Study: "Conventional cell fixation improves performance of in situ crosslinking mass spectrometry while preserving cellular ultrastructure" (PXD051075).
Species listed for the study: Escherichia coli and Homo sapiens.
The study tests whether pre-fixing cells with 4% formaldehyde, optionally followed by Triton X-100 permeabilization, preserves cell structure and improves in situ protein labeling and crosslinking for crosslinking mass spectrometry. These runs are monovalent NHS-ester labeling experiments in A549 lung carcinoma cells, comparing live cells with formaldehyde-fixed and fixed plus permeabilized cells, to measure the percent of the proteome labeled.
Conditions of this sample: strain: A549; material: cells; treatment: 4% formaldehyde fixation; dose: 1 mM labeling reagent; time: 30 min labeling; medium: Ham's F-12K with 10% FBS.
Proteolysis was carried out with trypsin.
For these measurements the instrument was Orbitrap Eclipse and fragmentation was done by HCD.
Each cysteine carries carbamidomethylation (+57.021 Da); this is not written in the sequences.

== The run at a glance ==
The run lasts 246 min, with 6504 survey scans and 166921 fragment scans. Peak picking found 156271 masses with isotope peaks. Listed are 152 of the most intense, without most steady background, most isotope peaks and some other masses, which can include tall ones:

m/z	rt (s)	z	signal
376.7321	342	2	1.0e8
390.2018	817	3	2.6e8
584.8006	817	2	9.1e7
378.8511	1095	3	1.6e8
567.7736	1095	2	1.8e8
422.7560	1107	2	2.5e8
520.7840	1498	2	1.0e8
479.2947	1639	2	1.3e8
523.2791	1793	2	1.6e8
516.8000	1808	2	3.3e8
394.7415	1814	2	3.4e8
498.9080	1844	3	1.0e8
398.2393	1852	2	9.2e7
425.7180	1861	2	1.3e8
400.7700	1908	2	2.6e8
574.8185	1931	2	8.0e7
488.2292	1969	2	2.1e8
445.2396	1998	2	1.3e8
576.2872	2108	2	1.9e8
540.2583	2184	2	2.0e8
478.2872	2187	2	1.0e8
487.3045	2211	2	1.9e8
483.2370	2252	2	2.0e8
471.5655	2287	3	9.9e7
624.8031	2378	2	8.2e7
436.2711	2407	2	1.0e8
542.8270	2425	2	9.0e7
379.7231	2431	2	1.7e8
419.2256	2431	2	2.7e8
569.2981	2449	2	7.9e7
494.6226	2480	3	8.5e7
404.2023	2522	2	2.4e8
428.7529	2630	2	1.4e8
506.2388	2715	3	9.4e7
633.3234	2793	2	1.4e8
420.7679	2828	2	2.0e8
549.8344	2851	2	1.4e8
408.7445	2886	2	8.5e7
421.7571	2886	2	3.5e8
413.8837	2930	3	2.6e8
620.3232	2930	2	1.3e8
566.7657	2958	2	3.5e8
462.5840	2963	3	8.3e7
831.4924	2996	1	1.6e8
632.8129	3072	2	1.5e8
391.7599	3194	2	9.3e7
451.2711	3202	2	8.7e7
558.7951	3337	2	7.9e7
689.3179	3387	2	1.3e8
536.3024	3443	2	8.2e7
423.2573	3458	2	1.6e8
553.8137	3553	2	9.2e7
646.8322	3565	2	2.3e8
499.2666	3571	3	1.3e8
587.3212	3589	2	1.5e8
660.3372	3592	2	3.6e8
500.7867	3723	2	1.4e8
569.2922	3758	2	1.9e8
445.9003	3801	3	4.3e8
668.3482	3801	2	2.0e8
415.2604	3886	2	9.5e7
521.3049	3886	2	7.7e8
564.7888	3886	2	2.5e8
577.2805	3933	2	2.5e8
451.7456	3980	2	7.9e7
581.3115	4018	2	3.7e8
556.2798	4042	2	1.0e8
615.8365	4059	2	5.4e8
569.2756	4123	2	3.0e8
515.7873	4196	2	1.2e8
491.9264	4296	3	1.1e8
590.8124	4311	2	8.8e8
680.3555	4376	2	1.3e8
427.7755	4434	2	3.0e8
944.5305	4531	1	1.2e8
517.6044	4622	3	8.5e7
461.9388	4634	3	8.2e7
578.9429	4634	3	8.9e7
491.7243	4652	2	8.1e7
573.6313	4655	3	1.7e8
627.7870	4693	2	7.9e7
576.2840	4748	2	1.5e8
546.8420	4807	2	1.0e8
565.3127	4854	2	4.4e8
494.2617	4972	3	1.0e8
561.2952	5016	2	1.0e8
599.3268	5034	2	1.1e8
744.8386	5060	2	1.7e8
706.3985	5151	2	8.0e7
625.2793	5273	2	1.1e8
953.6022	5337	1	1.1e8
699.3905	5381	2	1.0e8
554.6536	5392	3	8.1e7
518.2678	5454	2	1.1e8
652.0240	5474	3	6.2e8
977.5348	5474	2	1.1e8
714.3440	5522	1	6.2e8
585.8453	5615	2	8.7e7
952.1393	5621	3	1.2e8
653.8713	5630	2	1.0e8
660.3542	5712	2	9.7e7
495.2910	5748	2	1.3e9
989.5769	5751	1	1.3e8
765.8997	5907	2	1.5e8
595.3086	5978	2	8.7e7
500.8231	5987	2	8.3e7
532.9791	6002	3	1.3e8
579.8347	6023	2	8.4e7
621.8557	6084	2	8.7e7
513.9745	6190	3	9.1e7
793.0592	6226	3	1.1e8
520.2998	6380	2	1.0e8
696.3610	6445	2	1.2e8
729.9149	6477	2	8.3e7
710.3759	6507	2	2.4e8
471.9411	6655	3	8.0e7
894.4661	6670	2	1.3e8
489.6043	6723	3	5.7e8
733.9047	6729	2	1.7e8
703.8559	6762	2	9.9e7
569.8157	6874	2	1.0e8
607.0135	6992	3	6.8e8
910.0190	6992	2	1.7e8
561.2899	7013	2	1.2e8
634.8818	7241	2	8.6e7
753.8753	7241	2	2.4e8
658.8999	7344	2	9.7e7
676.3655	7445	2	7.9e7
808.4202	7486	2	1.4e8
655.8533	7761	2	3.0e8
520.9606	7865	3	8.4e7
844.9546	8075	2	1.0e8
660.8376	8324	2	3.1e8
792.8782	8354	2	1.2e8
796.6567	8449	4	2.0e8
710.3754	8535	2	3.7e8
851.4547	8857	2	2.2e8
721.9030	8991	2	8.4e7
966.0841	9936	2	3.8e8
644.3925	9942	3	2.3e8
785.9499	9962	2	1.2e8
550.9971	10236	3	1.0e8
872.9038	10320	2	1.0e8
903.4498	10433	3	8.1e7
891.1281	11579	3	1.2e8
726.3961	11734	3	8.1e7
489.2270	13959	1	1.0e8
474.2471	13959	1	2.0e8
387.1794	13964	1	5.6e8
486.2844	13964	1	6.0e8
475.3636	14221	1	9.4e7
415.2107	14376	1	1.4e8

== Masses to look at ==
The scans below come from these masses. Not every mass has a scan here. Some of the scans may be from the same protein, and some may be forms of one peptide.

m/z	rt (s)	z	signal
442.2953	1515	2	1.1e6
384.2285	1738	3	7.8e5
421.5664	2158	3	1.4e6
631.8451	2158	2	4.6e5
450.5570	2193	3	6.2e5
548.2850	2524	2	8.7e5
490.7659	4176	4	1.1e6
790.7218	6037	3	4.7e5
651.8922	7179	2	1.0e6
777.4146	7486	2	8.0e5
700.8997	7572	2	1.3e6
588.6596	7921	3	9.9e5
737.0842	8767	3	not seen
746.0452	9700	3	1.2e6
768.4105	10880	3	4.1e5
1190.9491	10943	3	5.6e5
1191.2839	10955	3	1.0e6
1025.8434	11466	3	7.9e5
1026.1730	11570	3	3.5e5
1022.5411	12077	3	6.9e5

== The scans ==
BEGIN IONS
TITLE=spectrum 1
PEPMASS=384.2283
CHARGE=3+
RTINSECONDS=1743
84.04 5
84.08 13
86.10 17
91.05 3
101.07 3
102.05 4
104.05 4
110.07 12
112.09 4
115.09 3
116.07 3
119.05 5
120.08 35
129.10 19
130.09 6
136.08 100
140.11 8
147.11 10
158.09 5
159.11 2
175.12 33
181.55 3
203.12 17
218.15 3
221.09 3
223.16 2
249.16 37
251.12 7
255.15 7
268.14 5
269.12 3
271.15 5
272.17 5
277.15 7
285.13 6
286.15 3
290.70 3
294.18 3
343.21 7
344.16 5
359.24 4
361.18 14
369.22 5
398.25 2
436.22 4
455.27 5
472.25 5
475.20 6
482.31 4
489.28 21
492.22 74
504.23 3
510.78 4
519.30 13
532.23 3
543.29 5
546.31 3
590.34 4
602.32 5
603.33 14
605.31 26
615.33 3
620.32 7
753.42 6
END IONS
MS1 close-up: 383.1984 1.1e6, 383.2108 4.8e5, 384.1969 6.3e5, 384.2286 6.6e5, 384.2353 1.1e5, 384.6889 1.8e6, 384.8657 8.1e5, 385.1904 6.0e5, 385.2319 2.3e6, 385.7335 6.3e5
Suggested sequence: LQRPLAEAPR (very strong)
Source protein: Peroxisomal leader peptide-processing protease (TYSND1, Q2T9J0)
Peak identities: {"y1": 175.12, "y2": 272.17, "y3": 343.21, "y4": 472.25, "y5": 543.29, "y7": 753.42, "y8^2": 455.27, "y9^2": 519.30, "b3": 398.25, "y1-17": 158.09, "y2-17": 255.15, "y9-17^2": 510.78, "imm E-18": 84.04, "imm L/I": 86.10, "imm Q": 101.07, "imm E": 102.05, "imm R-17": 112.09}

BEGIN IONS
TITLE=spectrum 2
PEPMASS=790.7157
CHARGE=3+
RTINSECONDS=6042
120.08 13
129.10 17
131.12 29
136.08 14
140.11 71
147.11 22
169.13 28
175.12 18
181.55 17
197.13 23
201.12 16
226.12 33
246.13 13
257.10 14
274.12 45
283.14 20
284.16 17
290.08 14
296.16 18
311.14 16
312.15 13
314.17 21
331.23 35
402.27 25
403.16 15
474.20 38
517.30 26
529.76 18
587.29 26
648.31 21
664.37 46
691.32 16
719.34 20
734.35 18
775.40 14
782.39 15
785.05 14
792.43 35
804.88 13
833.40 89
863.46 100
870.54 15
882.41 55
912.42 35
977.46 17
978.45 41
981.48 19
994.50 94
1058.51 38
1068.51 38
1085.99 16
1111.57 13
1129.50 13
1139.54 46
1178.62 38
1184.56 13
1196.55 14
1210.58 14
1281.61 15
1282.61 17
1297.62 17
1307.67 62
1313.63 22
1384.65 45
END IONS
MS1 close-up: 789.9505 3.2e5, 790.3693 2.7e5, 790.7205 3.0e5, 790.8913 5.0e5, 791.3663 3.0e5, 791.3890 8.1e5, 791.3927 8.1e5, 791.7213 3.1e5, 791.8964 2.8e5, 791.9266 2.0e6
Suggested sequence: YFLQ[Deamidated]ATHVQPDDIGAHMNVGR (very weak) or GYGHCVVGRGRYPMFPHHSR (very weak) or YFLQATHVQ[Deamidated]PDDIGAHMNVGR (very weak) or YFLQATHVQPDDIGAHMN[Deamidated]VGR (very weak)
Source protein: Protein O-mannosyl-transferase TMTC3 (TMTC3, Q6ZXV5), if the peptide is right
Peak identities, taking the likeliest candidate: {"y1": 175.12, "y11": 1184.56, "y12": 1281.61, "b2": 311.14, "a2": 283.14, "precursor-17^3": 785.05, "imm F": 120.08, "imm Y": 136.08, "y12 13C": 1282.61}

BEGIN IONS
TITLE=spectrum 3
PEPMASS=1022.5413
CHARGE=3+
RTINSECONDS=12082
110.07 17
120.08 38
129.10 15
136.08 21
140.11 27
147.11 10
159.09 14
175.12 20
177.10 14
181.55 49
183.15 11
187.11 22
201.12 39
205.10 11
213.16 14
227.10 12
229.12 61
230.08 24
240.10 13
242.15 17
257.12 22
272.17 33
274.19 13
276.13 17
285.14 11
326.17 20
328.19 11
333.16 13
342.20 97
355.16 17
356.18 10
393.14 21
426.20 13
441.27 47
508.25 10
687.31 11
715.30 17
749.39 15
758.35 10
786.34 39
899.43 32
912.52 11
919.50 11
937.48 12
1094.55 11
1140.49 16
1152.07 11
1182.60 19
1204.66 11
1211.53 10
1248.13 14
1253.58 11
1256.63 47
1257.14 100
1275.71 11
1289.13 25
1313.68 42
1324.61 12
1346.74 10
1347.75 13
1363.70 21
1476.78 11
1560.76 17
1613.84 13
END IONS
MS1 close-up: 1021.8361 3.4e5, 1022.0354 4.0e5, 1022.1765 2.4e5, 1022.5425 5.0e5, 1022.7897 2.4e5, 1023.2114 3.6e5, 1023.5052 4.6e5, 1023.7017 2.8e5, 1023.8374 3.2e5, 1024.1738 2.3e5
Suggested sequence: DILVLPLDLTDTGSHEAATK[Propionyl]AVLQEFGR (very weak)
Source protein: Dehydrogenase/reductase SDR family member 7 (DHRS7, Q9Y394), if the peptide is right
Peak identities: {"y1": 175.12, "y4": 508.25, "y6": 749.39, "y8": 919.50, "y10": 1204.66, "y11": 1275.71, "y12": 1346.74, "y23^2": 1256.63, "b2": 229.12, "b3": 342.20, "b4": 441.27, "y23-17^2": 1248.13, "a2": 201.12, "int. PLD": 326.17, "imm H": 110.07, "imm F": 120.08, "y23^2 13C": 1257.14, "y12 13C": 1347.75}

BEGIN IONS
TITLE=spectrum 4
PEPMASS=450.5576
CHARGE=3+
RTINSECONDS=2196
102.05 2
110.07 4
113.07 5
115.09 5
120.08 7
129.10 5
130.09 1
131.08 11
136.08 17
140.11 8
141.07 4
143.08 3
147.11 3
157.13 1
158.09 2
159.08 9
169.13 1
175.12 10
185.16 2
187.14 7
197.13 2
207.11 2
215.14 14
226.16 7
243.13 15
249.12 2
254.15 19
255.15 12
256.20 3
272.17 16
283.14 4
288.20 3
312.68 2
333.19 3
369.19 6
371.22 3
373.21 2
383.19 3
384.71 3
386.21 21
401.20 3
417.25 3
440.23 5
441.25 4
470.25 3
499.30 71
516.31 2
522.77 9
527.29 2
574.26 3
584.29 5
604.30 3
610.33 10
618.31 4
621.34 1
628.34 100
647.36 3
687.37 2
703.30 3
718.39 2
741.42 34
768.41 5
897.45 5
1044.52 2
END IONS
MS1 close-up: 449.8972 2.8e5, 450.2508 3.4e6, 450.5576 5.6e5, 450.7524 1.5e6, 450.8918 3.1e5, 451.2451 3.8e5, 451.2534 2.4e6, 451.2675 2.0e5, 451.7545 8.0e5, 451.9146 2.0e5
Suggested sequence: AAYFEK[Propionyl]NHGTR (moderate)
Source protein: Pre-mRNA-processing factor 6 (PRPF6, O94906), if the peptide is right
Peak identities: {"y1": 175.12, "y3": 333.19, "y4": 470.25, "y5": 584.29, "y6": 768.41, "y6^2": 384.71, "y7": 897.45, "y8": 1044.52, "y8^2": 522.77, "y9^2": 604.30, "b2": 143.08, "y1-17": 158.09, "y7-18^2": 440.23, "a2": 115.09, "imm E": 102.05, "imm H": 110.07, "imm F": 120.08, "imm Y": 136.08}

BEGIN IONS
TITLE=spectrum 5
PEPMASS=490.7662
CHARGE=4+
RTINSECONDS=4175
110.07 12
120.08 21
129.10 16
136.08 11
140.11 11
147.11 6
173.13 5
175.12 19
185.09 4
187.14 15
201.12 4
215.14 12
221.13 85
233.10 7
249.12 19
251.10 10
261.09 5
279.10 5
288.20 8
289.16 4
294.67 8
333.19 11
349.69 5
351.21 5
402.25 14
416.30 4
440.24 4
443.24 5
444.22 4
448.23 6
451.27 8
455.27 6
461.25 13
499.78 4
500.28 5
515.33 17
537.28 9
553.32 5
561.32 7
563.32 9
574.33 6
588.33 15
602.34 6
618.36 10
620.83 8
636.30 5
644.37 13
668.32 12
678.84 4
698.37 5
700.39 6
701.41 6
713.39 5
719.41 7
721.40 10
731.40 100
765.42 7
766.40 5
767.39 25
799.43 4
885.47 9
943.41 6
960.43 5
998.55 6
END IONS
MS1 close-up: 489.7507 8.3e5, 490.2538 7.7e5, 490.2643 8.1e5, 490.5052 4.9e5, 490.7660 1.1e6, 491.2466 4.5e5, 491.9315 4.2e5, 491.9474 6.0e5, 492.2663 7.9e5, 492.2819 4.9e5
Suggested sequence: MERPK[Propionyl]IQQQFSDLKR (very weak)
Source protein: Pre-mRNA-processing factor 6 (PRPF6, O94906), if the peptide is right
Peak identities: {"y1": 175.12, "y3": 416.30, "y5": 618.36, "y6": 765.42, "b2": 261.09, "b5": 698.37, "b5^2": 349.69, "b10^3": 448.23, "a2": 233.10, "imm F": 120.08}

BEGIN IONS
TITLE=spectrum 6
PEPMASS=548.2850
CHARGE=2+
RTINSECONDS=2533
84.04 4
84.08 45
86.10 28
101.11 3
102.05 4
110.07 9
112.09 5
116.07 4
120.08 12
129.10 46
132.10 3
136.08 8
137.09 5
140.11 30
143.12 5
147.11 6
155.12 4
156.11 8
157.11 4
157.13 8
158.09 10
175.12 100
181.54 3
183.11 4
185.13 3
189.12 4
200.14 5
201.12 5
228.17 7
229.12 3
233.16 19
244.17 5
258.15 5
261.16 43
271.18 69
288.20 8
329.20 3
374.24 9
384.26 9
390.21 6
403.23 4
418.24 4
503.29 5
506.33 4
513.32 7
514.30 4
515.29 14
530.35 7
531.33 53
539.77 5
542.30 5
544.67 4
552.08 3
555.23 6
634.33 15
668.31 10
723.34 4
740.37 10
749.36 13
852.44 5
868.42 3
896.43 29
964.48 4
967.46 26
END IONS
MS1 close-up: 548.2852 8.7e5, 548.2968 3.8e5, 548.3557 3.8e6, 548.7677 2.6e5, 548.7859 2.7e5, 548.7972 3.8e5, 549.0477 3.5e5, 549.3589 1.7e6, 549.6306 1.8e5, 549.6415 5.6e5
Suggested sequence: KAFDMISQR (very strong)
Source protein: PDZ domain-containing protein GIPC1 (GIPC1, O14908)
Peak identities: {"y1": 175.12, "y3": 390.21, "y4": 503.29, "y5": 634.33, "y6": 749.36, "y7": 896.43, "y8": 967.46, "b2": 200.14, "y1-18": 157.11, "y1-17": 158.09, "b2-17": 183.11, "b3-18": 329.20, "a1": 101.11, "precursor-17^2": 539.77, "imm Q-17": 84.04, "imm K-17": 84.08, "imm L/I": 86.10, "imm R-17": 112.09, "imm F": 120.08}

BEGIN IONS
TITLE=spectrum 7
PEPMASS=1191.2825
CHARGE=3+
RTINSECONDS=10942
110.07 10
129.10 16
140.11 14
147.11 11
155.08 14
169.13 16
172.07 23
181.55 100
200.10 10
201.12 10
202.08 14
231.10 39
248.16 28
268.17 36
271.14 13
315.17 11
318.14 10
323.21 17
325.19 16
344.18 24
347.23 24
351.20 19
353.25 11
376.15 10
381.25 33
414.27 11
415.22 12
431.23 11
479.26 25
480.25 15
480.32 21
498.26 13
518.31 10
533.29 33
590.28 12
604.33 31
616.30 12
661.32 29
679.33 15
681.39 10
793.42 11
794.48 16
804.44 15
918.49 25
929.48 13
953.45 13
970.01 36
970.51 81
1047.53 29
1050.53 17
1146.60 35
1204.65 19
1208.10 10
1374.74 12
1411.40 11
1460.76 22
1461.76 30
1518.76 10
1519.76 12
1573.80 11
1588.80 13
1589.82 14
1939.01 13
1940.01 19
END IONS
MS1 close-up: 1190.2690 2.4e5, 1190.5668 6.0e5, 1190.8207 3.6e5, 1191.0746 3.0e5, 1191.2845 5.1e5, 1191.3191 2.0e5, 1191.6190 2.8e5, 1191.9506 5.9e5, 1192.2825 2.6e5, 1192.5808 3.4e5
Suggested sequence: TELATYPGIIVSNICPGPVQSNIVENSLAGEVTK as its M+1 isotope (strong)
Source protein: Dehydrogenase/reductase SDR family member 7 (DHRS7, Q9Y394)
Peak identities: {"y1": 147.11, "y2": 248.16, "y3": 347.23, "y5": 533.29, "y6": 604.33, "y8": 804.44, "y9": 918.49, "y10": 1047.53, "y11": 1146.60, "y14": 1460.76, "y15": 1588.80, "y19": 1939.01, "y19^2": 970.01, "b2": 231.10, "b3": 344.18, "b4": 415.22, "b6": 679.33, "y1-18": 129.10, "b5-18": 498.26, "b6-18": 661.32, "int. PGI": 268.17, "int. SNI": 315.17, "int. YPG": 318.14, "int. PVQ": 325.19, "int. PGPV": 351.20, "int. PGII": 381.25, "int. YPGI": 431.23, "int. PGPVQ": 479.26, "int. PGIIV": 480.32, "y19^2 13C": 970.51, "y14 13C": 1461.76, "y15 13C": 1589.82, "y19 13C": 1940.01}

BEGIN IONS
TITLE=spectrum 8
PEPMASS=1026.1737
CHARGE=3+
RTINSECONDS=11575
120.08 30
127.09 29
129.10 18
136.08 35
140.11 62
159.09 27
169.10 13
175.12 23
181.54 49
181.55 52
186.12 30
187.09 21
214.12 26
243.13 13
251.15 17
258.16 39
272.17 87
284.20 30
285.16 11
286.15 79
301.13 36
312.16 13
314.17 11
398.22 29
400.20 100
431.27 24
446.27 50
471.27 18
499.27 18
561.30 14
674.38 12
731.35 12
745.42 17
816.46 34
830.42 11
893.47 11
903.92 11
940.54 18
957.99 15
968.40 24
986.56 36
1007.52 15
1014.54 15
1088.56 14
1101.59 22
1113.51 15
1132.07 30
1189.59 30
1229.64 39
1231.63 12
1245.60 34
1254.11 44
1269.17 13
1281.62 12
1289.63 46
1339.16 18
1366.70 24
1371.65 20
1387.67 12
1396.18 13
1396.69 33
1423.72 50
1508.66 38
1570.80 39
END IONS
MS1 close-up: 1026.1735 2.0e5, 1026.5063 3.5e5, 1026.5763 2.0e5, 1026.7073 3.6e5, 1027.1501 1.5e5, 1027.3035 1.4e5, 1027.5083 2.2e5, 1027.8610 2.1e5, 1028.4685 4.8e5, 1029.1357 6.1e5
Suggested sequence: VWNVAEN[Deamidated]SYVETLFGHQDAVAALDALSR (strong)
Source protein: U3 small nucleolar RNA-interacting protein 2 (RRP9, O43818)
Peak identities: {"y1": 175.12, "y4": 446.27, "y5": 561.30, "y6": 674.38, "y7": 745.42, "y8": 816.46, "y10": 986.56, "y11": 1101.59, "y12": 1229.64, "y13": 1366.70, "y14": 1423.72, "y15": 1570.80, "y20^2": 1088.56, "y21^2": 1132.07, "y22^2": 1189.59, "y23^2": 1254.11, "y24^2": 1289.63, "y25^2": 1339.16, "y26^2": 1396.18, "b2": 286.15, "b3": 400.20, "b4": 499.27, "y23-17^2": 1245.60, "y26-17^2": 1387.67, "a2": 258.16, "a4": 471.27, "int. NV-28": 186.12, "int. NV": 214.12, "int. NVA": 285.16, "int. WN": 301.13, "imm F": 120.08, "imm Y": 136.08, "imm W": 159.09, "y26^2 13C": 1396.69}

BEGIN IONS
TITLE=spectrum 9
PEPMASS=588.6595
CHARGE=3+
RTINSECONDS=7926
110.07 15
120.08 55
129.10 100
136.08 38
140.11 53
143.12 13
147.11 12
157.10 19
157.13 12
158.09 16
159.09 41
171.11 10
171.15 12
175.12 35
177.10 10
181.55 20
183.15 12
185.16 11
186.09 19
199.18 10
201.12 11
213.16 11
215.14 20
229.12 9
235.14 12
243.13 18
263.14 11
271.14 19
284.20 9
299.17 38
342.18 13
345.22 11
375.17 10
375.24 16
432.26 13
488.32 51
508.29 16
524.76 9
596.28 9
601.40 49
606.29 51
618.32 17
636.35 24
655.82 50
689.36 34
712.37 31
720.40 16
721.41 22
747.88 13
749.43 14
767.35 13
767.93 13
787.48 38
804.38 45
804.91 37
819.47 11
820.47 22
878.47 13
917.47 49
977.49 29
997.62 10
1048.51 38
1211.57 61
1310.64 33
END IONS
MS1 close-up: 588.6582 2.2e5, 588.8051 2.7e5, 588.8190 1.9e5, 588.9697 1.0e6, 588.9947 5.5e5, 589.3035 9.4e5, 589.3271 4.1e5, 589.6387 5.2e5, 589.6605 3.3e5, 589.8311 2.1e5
Suggested sequence: no peptide assigned

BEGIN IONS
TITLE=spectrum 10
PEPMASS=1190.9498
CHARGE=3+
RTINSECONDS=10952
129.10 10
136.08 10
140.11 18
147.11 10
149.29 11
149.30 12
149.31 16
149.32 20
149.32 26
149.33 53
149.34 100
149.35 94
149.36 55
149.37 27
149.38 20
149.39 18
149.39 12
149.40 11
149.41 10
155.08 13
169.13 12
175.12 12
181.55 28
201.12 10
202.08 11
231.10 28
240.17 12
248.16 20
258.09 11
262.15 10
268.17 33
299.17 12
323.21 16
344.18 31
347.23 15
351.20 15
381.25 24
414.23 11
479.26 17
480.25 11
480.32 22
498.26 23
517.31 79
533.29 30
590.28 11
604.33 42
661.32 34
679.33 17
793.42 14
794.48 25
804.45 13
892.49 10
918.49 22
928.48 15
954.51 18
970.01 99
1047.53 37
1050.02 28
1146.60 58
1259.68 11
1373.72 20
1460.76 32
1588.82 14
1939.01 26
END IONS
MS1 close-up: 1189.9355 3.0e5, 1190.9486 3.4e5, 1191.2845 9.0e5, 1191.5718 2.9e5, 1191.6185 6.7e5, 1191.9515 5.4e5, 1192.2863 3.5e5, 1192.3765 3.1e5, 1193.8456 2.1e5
Suggested sequence: TELATYPGIIVSNICPGPVQSNIVENSLAGEVTK (very strong)
Source protein: Dehydrogenase/reductase SDR family member 7 (DHRS7, Q9Y394)
Peak identities: {"y1": 147.11, "y2": 248.16, "y3": 347.23, "y5": 533.29, "y6": 604.33, "y8": 804.45, "y9": 918.49, "y10": 1047.53, "y11": 1146.60, "y12": 1259.68, "y13": 1373.72, "y14": 1460.76, "y15": 1588.82, "y19": 1939.01, "y19^2": 970.01, "y20^2": 1050.02, "b2": 231.10, "b3": 344.18, "b6": 679.33, "y1-18": 129.10, "b5-18": 498.26, "b6-18": 661.32, "b9-18": 928.48, "int. PG": 155.08, "int. SL": 201.12, "int. SN": 202.08, "int. CP": 258.09, "int. PGI": 268.17, "int. PGPV": 351.20, "int. PGII": 381.25, "int. IVSN": 414.23, "int. PGPVQ": 479.26, "int. PGIIV": 480.32, "imm Y": 136.08}

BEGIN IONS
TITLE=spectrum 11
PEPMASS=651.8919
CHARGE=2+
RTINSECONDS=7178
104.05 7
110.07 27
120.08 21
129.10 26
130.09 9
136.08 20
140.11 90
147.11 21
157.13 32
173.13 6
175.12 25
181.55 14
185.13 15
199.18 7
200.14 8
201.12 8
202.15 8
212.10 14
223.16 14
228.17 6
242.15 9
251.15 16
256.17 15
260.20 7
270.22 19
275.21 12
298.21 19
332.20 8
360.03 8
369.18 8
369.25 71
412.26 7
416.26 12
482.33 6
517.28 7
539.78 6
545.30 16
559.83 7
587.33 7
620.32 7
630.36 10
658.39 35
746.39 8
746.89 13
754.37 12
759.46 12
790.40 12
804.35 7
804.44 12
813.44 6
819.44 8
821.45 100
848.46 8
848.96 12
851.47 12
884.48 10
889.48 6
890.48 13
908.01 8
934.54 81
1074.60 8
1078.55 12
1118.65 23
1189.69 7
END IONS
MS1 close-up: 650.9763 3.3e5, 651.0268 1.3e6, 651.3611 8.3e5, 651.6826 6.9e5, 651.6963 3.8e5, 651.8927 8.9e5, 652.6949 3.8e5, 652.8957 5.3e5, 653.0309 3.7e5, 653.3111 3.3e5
Suggested sequence: LAK[Propionyl]LYLEQLR (strong)
Source protein: U3 small nucleolar RNA-interacting protein 2 (RRP9, O43818)
Peak identities: {"y1": 175.12, "y3": 416.26, "y4": 545.30, "y5": 658.39, "y6": 821.45, "y7": 934.54, "y8": 1118.65, "y8^2": 559.83, "y9": 1189.69, "b2": 185.13, "b3": 369.25, "b4": 482.33, "a2": 157.13, "int. AK[Propionyl]-28": 228.17, "int. QL": 242.15, "int. AK[Propionyl]": 256.17, "int. K[Propionyl]L-28": 270.22, "int. K[Propionyl]L": 298.21, "imm Y": 136.08}

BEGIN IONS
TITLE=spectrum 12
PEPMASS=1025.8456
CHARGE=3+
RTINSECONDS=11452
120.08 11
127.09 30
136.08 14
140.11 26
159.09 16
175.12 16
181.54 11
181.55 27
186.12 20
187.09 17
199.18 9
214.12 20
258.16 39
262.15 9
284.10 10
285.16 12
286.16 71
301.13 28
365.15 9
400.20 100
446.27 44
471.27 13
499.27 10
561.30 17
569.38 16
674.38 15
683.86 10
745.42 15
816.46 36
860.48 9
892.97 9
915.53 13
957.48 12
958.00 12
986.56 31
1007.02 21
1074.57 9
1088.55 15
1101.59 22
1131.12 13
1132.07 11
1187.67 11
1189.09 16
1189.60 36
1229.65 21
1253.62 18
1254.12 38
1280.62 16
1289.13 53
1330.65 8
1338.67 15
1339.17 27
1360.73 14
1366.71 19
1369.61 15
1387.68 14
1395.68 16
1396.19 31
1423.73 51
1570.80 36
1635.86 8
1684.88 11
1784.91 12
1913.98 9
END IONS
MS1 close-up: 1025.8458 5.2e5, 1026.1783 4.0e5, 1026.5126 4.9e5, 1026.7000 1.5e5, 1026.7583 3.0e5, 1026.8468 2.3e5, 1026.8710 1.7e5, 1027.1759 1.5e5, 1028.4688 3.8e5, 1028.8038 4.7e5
Relative to scan 8, the neutral mass is about 0.98 Da lighter. The peaks in common include that scan's y10, y11, y12, y13, y14, y15, y20^2 and y21^2. Shifted by that mass, divided by the ion's charge: scan 8's y22^2 to 1189.09, y23^2 to 1253.62, y24^2 to 1289.13, y25^2 to 1338.67, y26^2 to 1395.68.
Suggested sequence: VWNVAENSYVETLFGHQDAVAALDALSR (very strong)
Source protein: U3 small nucleolar RNA-interacting protein 2 (RRP9, O43818)
Peak identities: {"y1": 175.12, "y2": 262.15, "y4": 446.27, "y5": 561.30, "y6": 674.38, "y7": 745.42, "y8": 816.46, "y9": 915.53, "y10": 986.56, "y11": 1101.59, "y12": 1229.65, "y13": 1366.71, "y13^2": 683.86, "y14": 1423.73, "y15": 1570.80, "y17": 1784.91, "y17^2": 892.97, "y18": 1913.98, "y18^2": 957.48, "y19^2": 1007.02, "y20^2": 1088.55, "y21^2": 1132.07, "y22^2": 1189.09, "y23^2": 1253.62, "y24^2": 1289.13, "y25^2": 1338.67, "y26^2": 1395.68, "b2": 286.16, "b3": 400.20, "b4": 499.27, "y24-17^2": 1280.62, "a2": 258.16, "a4": 471.27, "int. NV-28": 186.12, "int. NV": 214.12, "int. NVA": 285.16, "int. WN": 301.13, "int. NSY": 365.15, "imm F": 120.08, "imm Y": 136.08, "imm W": 159.09, "y22^2 13C": 1189.60, "y23^2 13C": 1254.12, "y25^2 13C": 1339.17, "y26^2 13C": 1396.19}

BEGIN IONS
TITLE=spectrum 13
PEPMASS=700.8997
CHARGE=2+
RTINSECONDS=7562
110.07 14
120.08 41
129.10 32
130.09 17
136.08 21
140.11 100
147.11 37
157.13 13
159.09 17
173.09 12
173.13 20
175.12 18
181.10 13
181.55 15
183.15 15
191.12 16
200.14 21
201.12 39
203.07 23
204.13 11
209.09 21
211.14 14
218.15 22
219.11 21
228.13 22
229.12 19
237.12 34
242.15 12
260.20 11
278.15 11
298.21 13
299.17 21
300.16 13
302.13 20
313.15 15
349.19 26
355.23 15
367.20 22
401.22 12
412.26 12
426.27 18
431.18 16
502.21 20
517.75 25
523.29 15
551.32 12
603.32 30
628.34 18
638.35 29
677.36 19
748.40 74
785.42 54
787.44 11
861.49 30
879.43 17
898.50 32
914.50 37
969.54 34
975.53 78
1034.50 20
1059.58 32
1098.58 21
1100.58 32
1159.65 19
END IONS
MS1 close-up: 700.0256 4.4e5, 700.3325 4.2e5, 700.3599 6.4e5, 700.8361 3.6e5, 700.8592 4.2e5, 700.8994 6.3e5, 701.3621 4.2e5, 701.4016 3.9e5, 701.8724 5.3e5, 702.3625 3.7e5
Suggested sequence: AGLK[Propionyl]NIANTLMAK (strong)
Source protein: Pre-mRNA-processing factor 6 (PRPF6, O94906)
Peak identities: {"y1": 147.11, "y2": 218.15, "y3": 349.19, "y6": 677.36, "y7": 748.40, "y8": 861.49, "y9": 975.53, "y10": 1159.65, "b3": 242.15, "b4": 426.27, "y1-18": 129.10, "y1-17": 130.09, "y2-18": 200.14, "y2-17": 201.12, "b5-17": 523.29, "int. NIA": 299.17, "int. GLK[Propionyl]": 355.23, "int. LK[Propionyl]N": 412.26}

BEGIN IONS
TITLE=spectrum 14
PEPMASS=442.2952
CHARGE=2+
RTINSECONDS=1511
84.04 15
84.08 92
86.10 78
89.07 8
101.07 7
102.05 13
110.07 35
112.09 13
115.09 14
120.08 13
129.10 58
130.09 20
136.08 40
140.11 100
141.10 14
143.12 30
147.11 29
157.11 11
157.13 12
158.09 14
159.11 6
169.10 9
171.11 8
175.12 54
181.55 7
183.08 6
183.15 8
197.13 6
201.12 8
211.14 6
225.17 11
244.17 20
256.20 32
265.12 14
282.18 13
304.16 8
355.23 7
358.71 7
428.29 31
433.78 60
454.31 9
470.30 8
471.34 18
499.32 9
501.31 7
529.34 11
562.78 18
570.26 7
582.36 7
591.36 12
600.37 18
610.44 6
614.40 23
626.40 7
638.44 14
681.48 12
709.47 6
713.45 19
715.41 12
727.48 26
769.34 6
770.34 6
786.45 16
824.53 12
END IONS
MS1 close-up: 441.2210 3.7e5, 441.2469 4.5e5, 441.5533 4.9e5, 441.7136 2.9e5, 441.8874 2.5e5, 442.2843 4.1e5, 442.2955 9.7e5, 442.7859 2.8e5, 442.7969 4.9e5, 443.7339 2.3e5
Suggested sequence: RLLAK[Propionyl]AR (strong)
Source protein: Pre-mRNA-processing factor 6 (PRPF6, O94906)
Peak identities: {"y1": 175.12, "y4": 501.31, "y5": 614.40, "y6": 727.48, "b4": 454.31, "b5": 638.44, "b6": 709.47, "y1-18": 157.11, "y1-17": 158.09, "a5": 610.44, "a6": 681.48, "precursor-17^2": 433.78, "imm L/I": 86.10, "imm R-17": 112.09}

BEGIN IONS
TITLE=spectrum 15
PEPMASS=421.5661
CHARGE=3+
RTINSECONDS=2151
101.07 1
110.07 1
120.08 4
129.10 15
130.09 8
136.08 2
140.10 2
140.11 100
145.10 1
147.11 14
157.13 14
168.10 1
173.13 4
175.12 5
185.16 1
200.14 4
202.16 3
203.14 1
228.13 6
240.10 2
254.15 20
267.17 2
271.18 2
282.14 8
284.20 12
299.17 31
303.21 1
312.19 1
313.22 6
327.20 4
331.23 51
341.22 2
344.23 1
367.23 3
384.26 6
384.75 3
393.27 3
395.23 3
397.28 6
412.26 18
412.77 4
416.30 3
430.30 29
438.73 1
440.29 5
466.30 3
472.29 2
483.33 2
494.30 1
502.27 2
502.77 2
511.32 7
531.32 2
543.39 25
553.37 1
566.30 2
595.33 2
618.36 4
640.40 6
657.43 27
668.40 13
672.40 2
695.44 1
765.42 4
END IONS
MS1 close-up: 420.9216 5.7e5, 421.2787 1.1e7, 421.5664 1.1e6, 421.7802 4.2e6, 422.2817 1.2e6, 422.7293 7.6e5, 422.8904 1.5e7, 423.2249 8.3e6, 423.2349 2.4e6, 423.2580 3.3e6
Suggested sequence: IQQQFSDLKR (strong)
Source protein: Pre-mRNA-processing factor 6 (PRPF6, O94906)
Peak identities: {"y1": 175.12, "y2": 303.21, "y3": 416.30, "y4": 531.32, "y5": 618.36, "y6": 765.42, "y3-17^2": 200.14, "y7-17^2": 438.73, "y8-18^2": 502.27, "y8-17^2": 502.77, "y9-18^2": 566.30, "imm Q": 101.07, "imm F": 120.08}

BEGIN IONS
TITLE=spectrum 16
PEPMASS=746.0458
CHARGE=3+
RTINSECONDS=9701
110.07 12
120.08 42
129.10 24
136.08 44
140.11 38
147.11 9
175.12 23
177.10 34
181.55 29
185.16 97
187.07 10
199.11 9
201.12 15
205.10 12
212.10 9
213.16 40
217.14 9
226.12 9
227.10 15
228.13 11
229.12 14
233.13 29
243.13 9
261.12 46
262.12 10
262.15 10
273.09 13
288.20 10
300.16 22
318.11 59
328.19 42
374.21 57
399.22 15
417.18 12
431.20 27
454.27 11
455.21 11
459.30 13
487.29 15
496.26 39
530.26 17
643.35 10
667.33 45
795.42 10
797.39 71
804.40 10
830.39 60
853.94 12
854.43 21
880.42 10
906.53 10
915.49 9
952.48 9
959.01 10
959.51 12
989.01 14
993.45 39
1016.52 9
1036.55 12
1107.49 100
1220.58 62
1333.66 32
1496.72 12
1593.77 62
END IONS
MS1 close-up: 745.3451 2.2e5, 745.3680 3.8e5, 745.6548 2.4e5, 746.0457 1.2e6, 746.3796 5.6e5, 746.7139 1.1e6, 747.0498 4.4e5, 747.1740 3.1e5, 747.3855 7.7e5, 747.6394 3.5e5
Suggested sequence: VLDAMLPYLINYYGNPHSR (very strong)
Source protein: Cysteine desulfurase (NFS1, Q9Y697)
Peak identities: {"y1": 175.12, "y2": 262.15, "y4": 496.26, "y6": 667.33, "y7": 830.39, "y8": 993.45, "y9": 1107.49, "y10": 1220.58, "y11": 1333.66, "y12": 1496.72, "y13": 1593.77, "y13^2": 797.39, "y14^2": 853.94, "b2": 213.16, "b3": 328.19, "b4": 399.22, "b5": 530.26, "b6": 643.35, "a2": 185.16, "int. DA": 187.07, "int. LD-28": 201.12, "int. NP": 212.10, "int. IN": 228.13, "int. LD": 229.12, "int. PY-28": 233.13, "int. PY": 261.12, "int. LDA": 300.16, "int. DAM": 318.11, "int. LPY": 374.21, "int. LDAM": 431.20, "int. LPYL": 487.29, "imm H": 110.07, "imm Y": 136.08, "y14^2 13C": 854.43}

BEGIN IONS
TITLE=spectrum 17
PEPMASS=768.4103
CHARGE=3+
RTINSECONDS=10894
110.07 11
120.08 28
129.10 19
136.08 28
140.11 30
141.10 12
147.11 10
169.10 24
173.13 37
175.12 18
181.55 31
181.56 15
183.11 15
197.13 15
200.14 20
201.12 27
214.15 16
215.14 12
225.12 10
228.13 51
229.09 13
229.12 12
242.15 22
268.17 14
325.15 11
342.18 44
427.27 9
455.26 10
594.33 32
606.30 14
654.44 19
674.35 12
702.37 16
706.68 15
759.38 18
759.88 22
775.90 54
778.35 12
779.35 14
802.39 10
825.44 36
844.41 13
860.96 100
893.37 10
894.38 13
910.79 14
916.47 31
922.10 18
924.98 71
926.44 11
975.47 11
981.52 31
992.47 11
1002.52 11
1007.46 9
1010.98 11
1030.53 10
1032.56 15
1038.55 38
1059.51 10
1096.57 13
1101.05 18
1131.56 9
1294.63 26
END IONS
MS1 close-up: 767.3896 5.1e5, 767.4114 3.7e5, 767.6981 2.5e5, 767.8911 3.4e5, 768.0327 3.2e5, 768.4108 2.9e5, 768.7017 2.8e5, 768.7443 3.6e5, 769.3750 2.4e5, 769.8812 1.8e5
Suggested sequence: LNNLQAVFTDLSSMDLIRPR (very strong)
Source protein: Dedicator of cytokinesis protein 5 (DOCK5, Q9H7D0)
Peak identities: {"y1": 175.12, "y5": 654.44, "y10^2": 594.33, "y12^2": 702.37, "y13^2": 775.90, "y14^2": 825.44, "y15^2": 860.96, "y16^2": 924.98, "y17^2": 981.52, "y18^2": 1038.55, "b2": 228.13, "b3": 342.18, "b4": 455.26, "y16-17^2": 916.47, "b3-17": 325.15, "a2": 200.14, "a4": 427.27, "int. LS-28": 173.13, "int. LS-18": 183.11, "int. LS": 201.12, "int. LQ-28": 214.15, "int. NN": 229.09, "int. DL": 229.12, "int. LQ": 242.15, "imm F": 120.08}

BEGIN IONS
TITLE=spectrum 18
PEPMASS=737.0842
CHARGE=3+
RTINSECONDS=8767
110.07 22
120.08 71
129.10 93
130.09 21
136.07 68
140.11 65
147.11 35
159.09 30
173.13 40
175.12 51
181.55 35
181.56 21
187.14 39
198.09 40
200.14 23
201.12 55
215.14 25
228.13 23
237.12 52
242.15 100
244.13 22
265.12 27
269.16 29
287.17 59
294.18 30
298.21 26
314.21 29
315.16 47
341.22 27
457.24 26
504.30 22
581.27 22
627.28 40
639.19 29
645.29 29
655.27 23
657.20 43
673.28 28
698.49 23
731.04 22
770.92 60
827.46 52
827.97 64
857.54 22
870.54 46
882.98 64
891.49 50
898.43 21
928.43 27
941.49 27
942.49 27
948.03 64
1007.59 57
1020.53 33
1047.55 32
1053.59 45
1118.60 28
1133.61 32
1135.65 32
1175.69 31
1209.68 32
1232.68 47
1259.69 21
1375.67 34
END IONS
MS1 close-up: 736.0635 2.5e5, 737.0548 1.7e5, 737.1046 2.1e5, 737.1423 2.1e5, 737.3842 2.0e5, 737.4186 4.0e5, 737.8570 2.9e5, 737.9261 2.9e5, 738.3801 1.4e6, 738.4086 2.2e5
Suggested sequence: GTGVIQLYEIQHGDLK[Propionyl]LLR (moderate)
Source protein: Dynein axonemal assembly factor 10 (DNAAF10, Q96MX6), if the peptide is right
Peak identities: {"y1": 175.12, "y5": 698.49, "y7": 870.54, "y8": 1007.59, "y8^2": 504.30, "y9": 1135.65, "y12^2": 770.92, "y13^2": 827.46, "y14^2": 891.49, "y15^2": 948.03, "b4": 315.16, "y14-17^2": 882.98, "b3-18": 198.09, "a4": 287.17, "int. VIQ": 341.22, "imm H": 110.07, "imm Y": 136.07, "y13^2 13C": 827.97}

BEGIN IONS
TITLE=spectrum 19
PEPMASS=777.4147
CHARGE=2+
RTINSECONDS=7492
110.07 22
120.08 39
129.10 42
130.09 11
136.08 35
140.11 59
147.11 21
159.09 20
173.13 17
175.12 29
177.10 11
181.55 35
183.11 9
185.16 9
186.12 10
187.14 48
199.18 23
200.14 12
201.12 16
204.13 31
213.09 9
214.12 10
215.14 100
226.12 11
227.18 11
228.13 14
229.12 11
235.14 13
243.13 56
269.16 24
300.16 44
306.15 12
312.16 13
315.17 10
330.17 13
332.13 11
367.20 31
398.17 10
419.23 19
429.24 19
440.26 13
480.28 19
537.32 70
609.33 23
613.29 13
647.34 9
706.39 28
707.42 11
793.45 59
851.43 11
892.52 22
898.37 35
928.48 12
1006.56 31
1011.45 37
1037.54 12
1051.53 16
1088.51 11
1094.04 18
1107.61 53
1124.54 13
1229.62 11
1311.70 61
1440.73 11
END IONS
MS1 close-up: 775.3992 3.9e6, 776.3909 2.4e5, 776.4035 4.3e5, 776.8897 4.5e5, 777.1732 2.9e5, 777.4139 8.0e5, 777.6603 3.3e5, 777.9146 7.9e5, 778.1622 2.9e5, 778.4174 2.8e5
Suggested sequence: IEGFTNVK[Propionyl]ELYGK (strong)
Source protein: PDZ domain-containing protein GIPC1 (GIPC1, O14908)
Peak identities: {"y1": 147.11, "y2": 204.13, "y3": 367.20, "y4": 480.28, "y5": 609.33, "y6": 793.45, "y7": 892.52, "y8": 1006.56, "y9": 1107.61, "y11": 1311.70, "y12": 1440.73, "b2": 243.13, "b3": 300.16, "y1-18": 129.10, "y1-17": 130.09, "y2-18": 186.12, "y11-18^2": 647.34, "b8-17": 928.48, "a2": 215.14, "int. NV": 214.12, "int. GFT": 306.15, "int. TNV": 315.17, "imm F": 120.08, "imm Y": 136.08}

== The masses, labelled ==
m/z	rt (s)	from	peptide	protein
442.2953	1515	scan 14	RLLAK[Propionyl]AR	PRPF6
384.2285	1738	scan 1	LQRPLAEAPR	TYSND1
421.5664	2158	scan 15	IQQQFSDLKR	PRPF6
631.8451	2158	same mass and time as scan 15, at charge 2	IQQQFSDLKR	PRPF6
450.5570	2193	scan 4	AAYFEK[Propionyl]NHGTR (uncertain)	PRPF6, if the peptide is right
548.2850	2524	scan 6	KAFDMISQR	GIPC1
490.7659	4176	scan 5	MERPK[Propionyl]IQQQFSDLKR (only a guess)	PRPF6, if the peptide is right
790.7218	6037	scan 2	YFLQ[Deamidated]ATHVQPDDIGAHMNVGR (only a guess)	TMTC3, if the peptide is right
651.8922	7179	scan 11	LAK[Propionyl]LYLEQLR	RRP9
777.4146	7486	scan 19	IEGFTNVK[Propionyl]ELYGK	GIPC1
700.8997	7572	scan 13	AGLK[Propionyl]NIANTLMAK	PRPF6
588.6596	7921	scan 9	not assigned	-
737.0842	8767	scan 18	GTGVIQLYEIQHGDLK[Propionyl]LLR (uncertain)	DNAAF10, if the peptide is right
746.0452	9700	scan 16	VLDAMLPYLINYYGNPHSR	NFS1
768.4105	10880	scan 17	LNNLQAVFTDLSSMDLIRPR	DOCK5
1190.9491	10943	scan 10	TELATYPGIIVSNICPGPVQSNIVENSLAGEVTK	DHRS7
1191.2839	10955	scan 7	TELATYPGIIVSNICPGPVQSNIVENSLAGEVTK as its M+1 isotope	DHRS7
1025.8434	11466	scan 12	VWNVAENSYVETLFGHQDAVAALDALSR	RRP9
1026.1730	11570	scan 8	VWNVAEN[Deamidated]SYVETLFGHQDAVAALDALSR	RRP9
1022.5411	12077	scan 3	DILVLPLDLTDTGSHEAATK[Propionyl]AVLQEFGR (only a guess)	DHRS7, if the peptide is right

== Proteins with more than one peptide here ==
- Scans 6 and 19: 2 peptides of PDZ domain-containing protein GIPC1 (GIPC1, O14908). These scans cover residues 73-85 and 216-224 of its 333 residues.
- Scans 8, 11 and 12: 2 peptides of U3 small nucleolar RNA-interacting protein 2 (RRP9, O43818). These scans cover residues 82-91 and 267-294 of its 475 residues.
- Scans 13, 14 and 15: 3 peptides of Pre-mRNA-processing factor 6 (PRPF6, O94906). These scans cover residues 138-147, 663-669 and 790-802 of its 941 residues. Scans 4 and 5 may belong here too.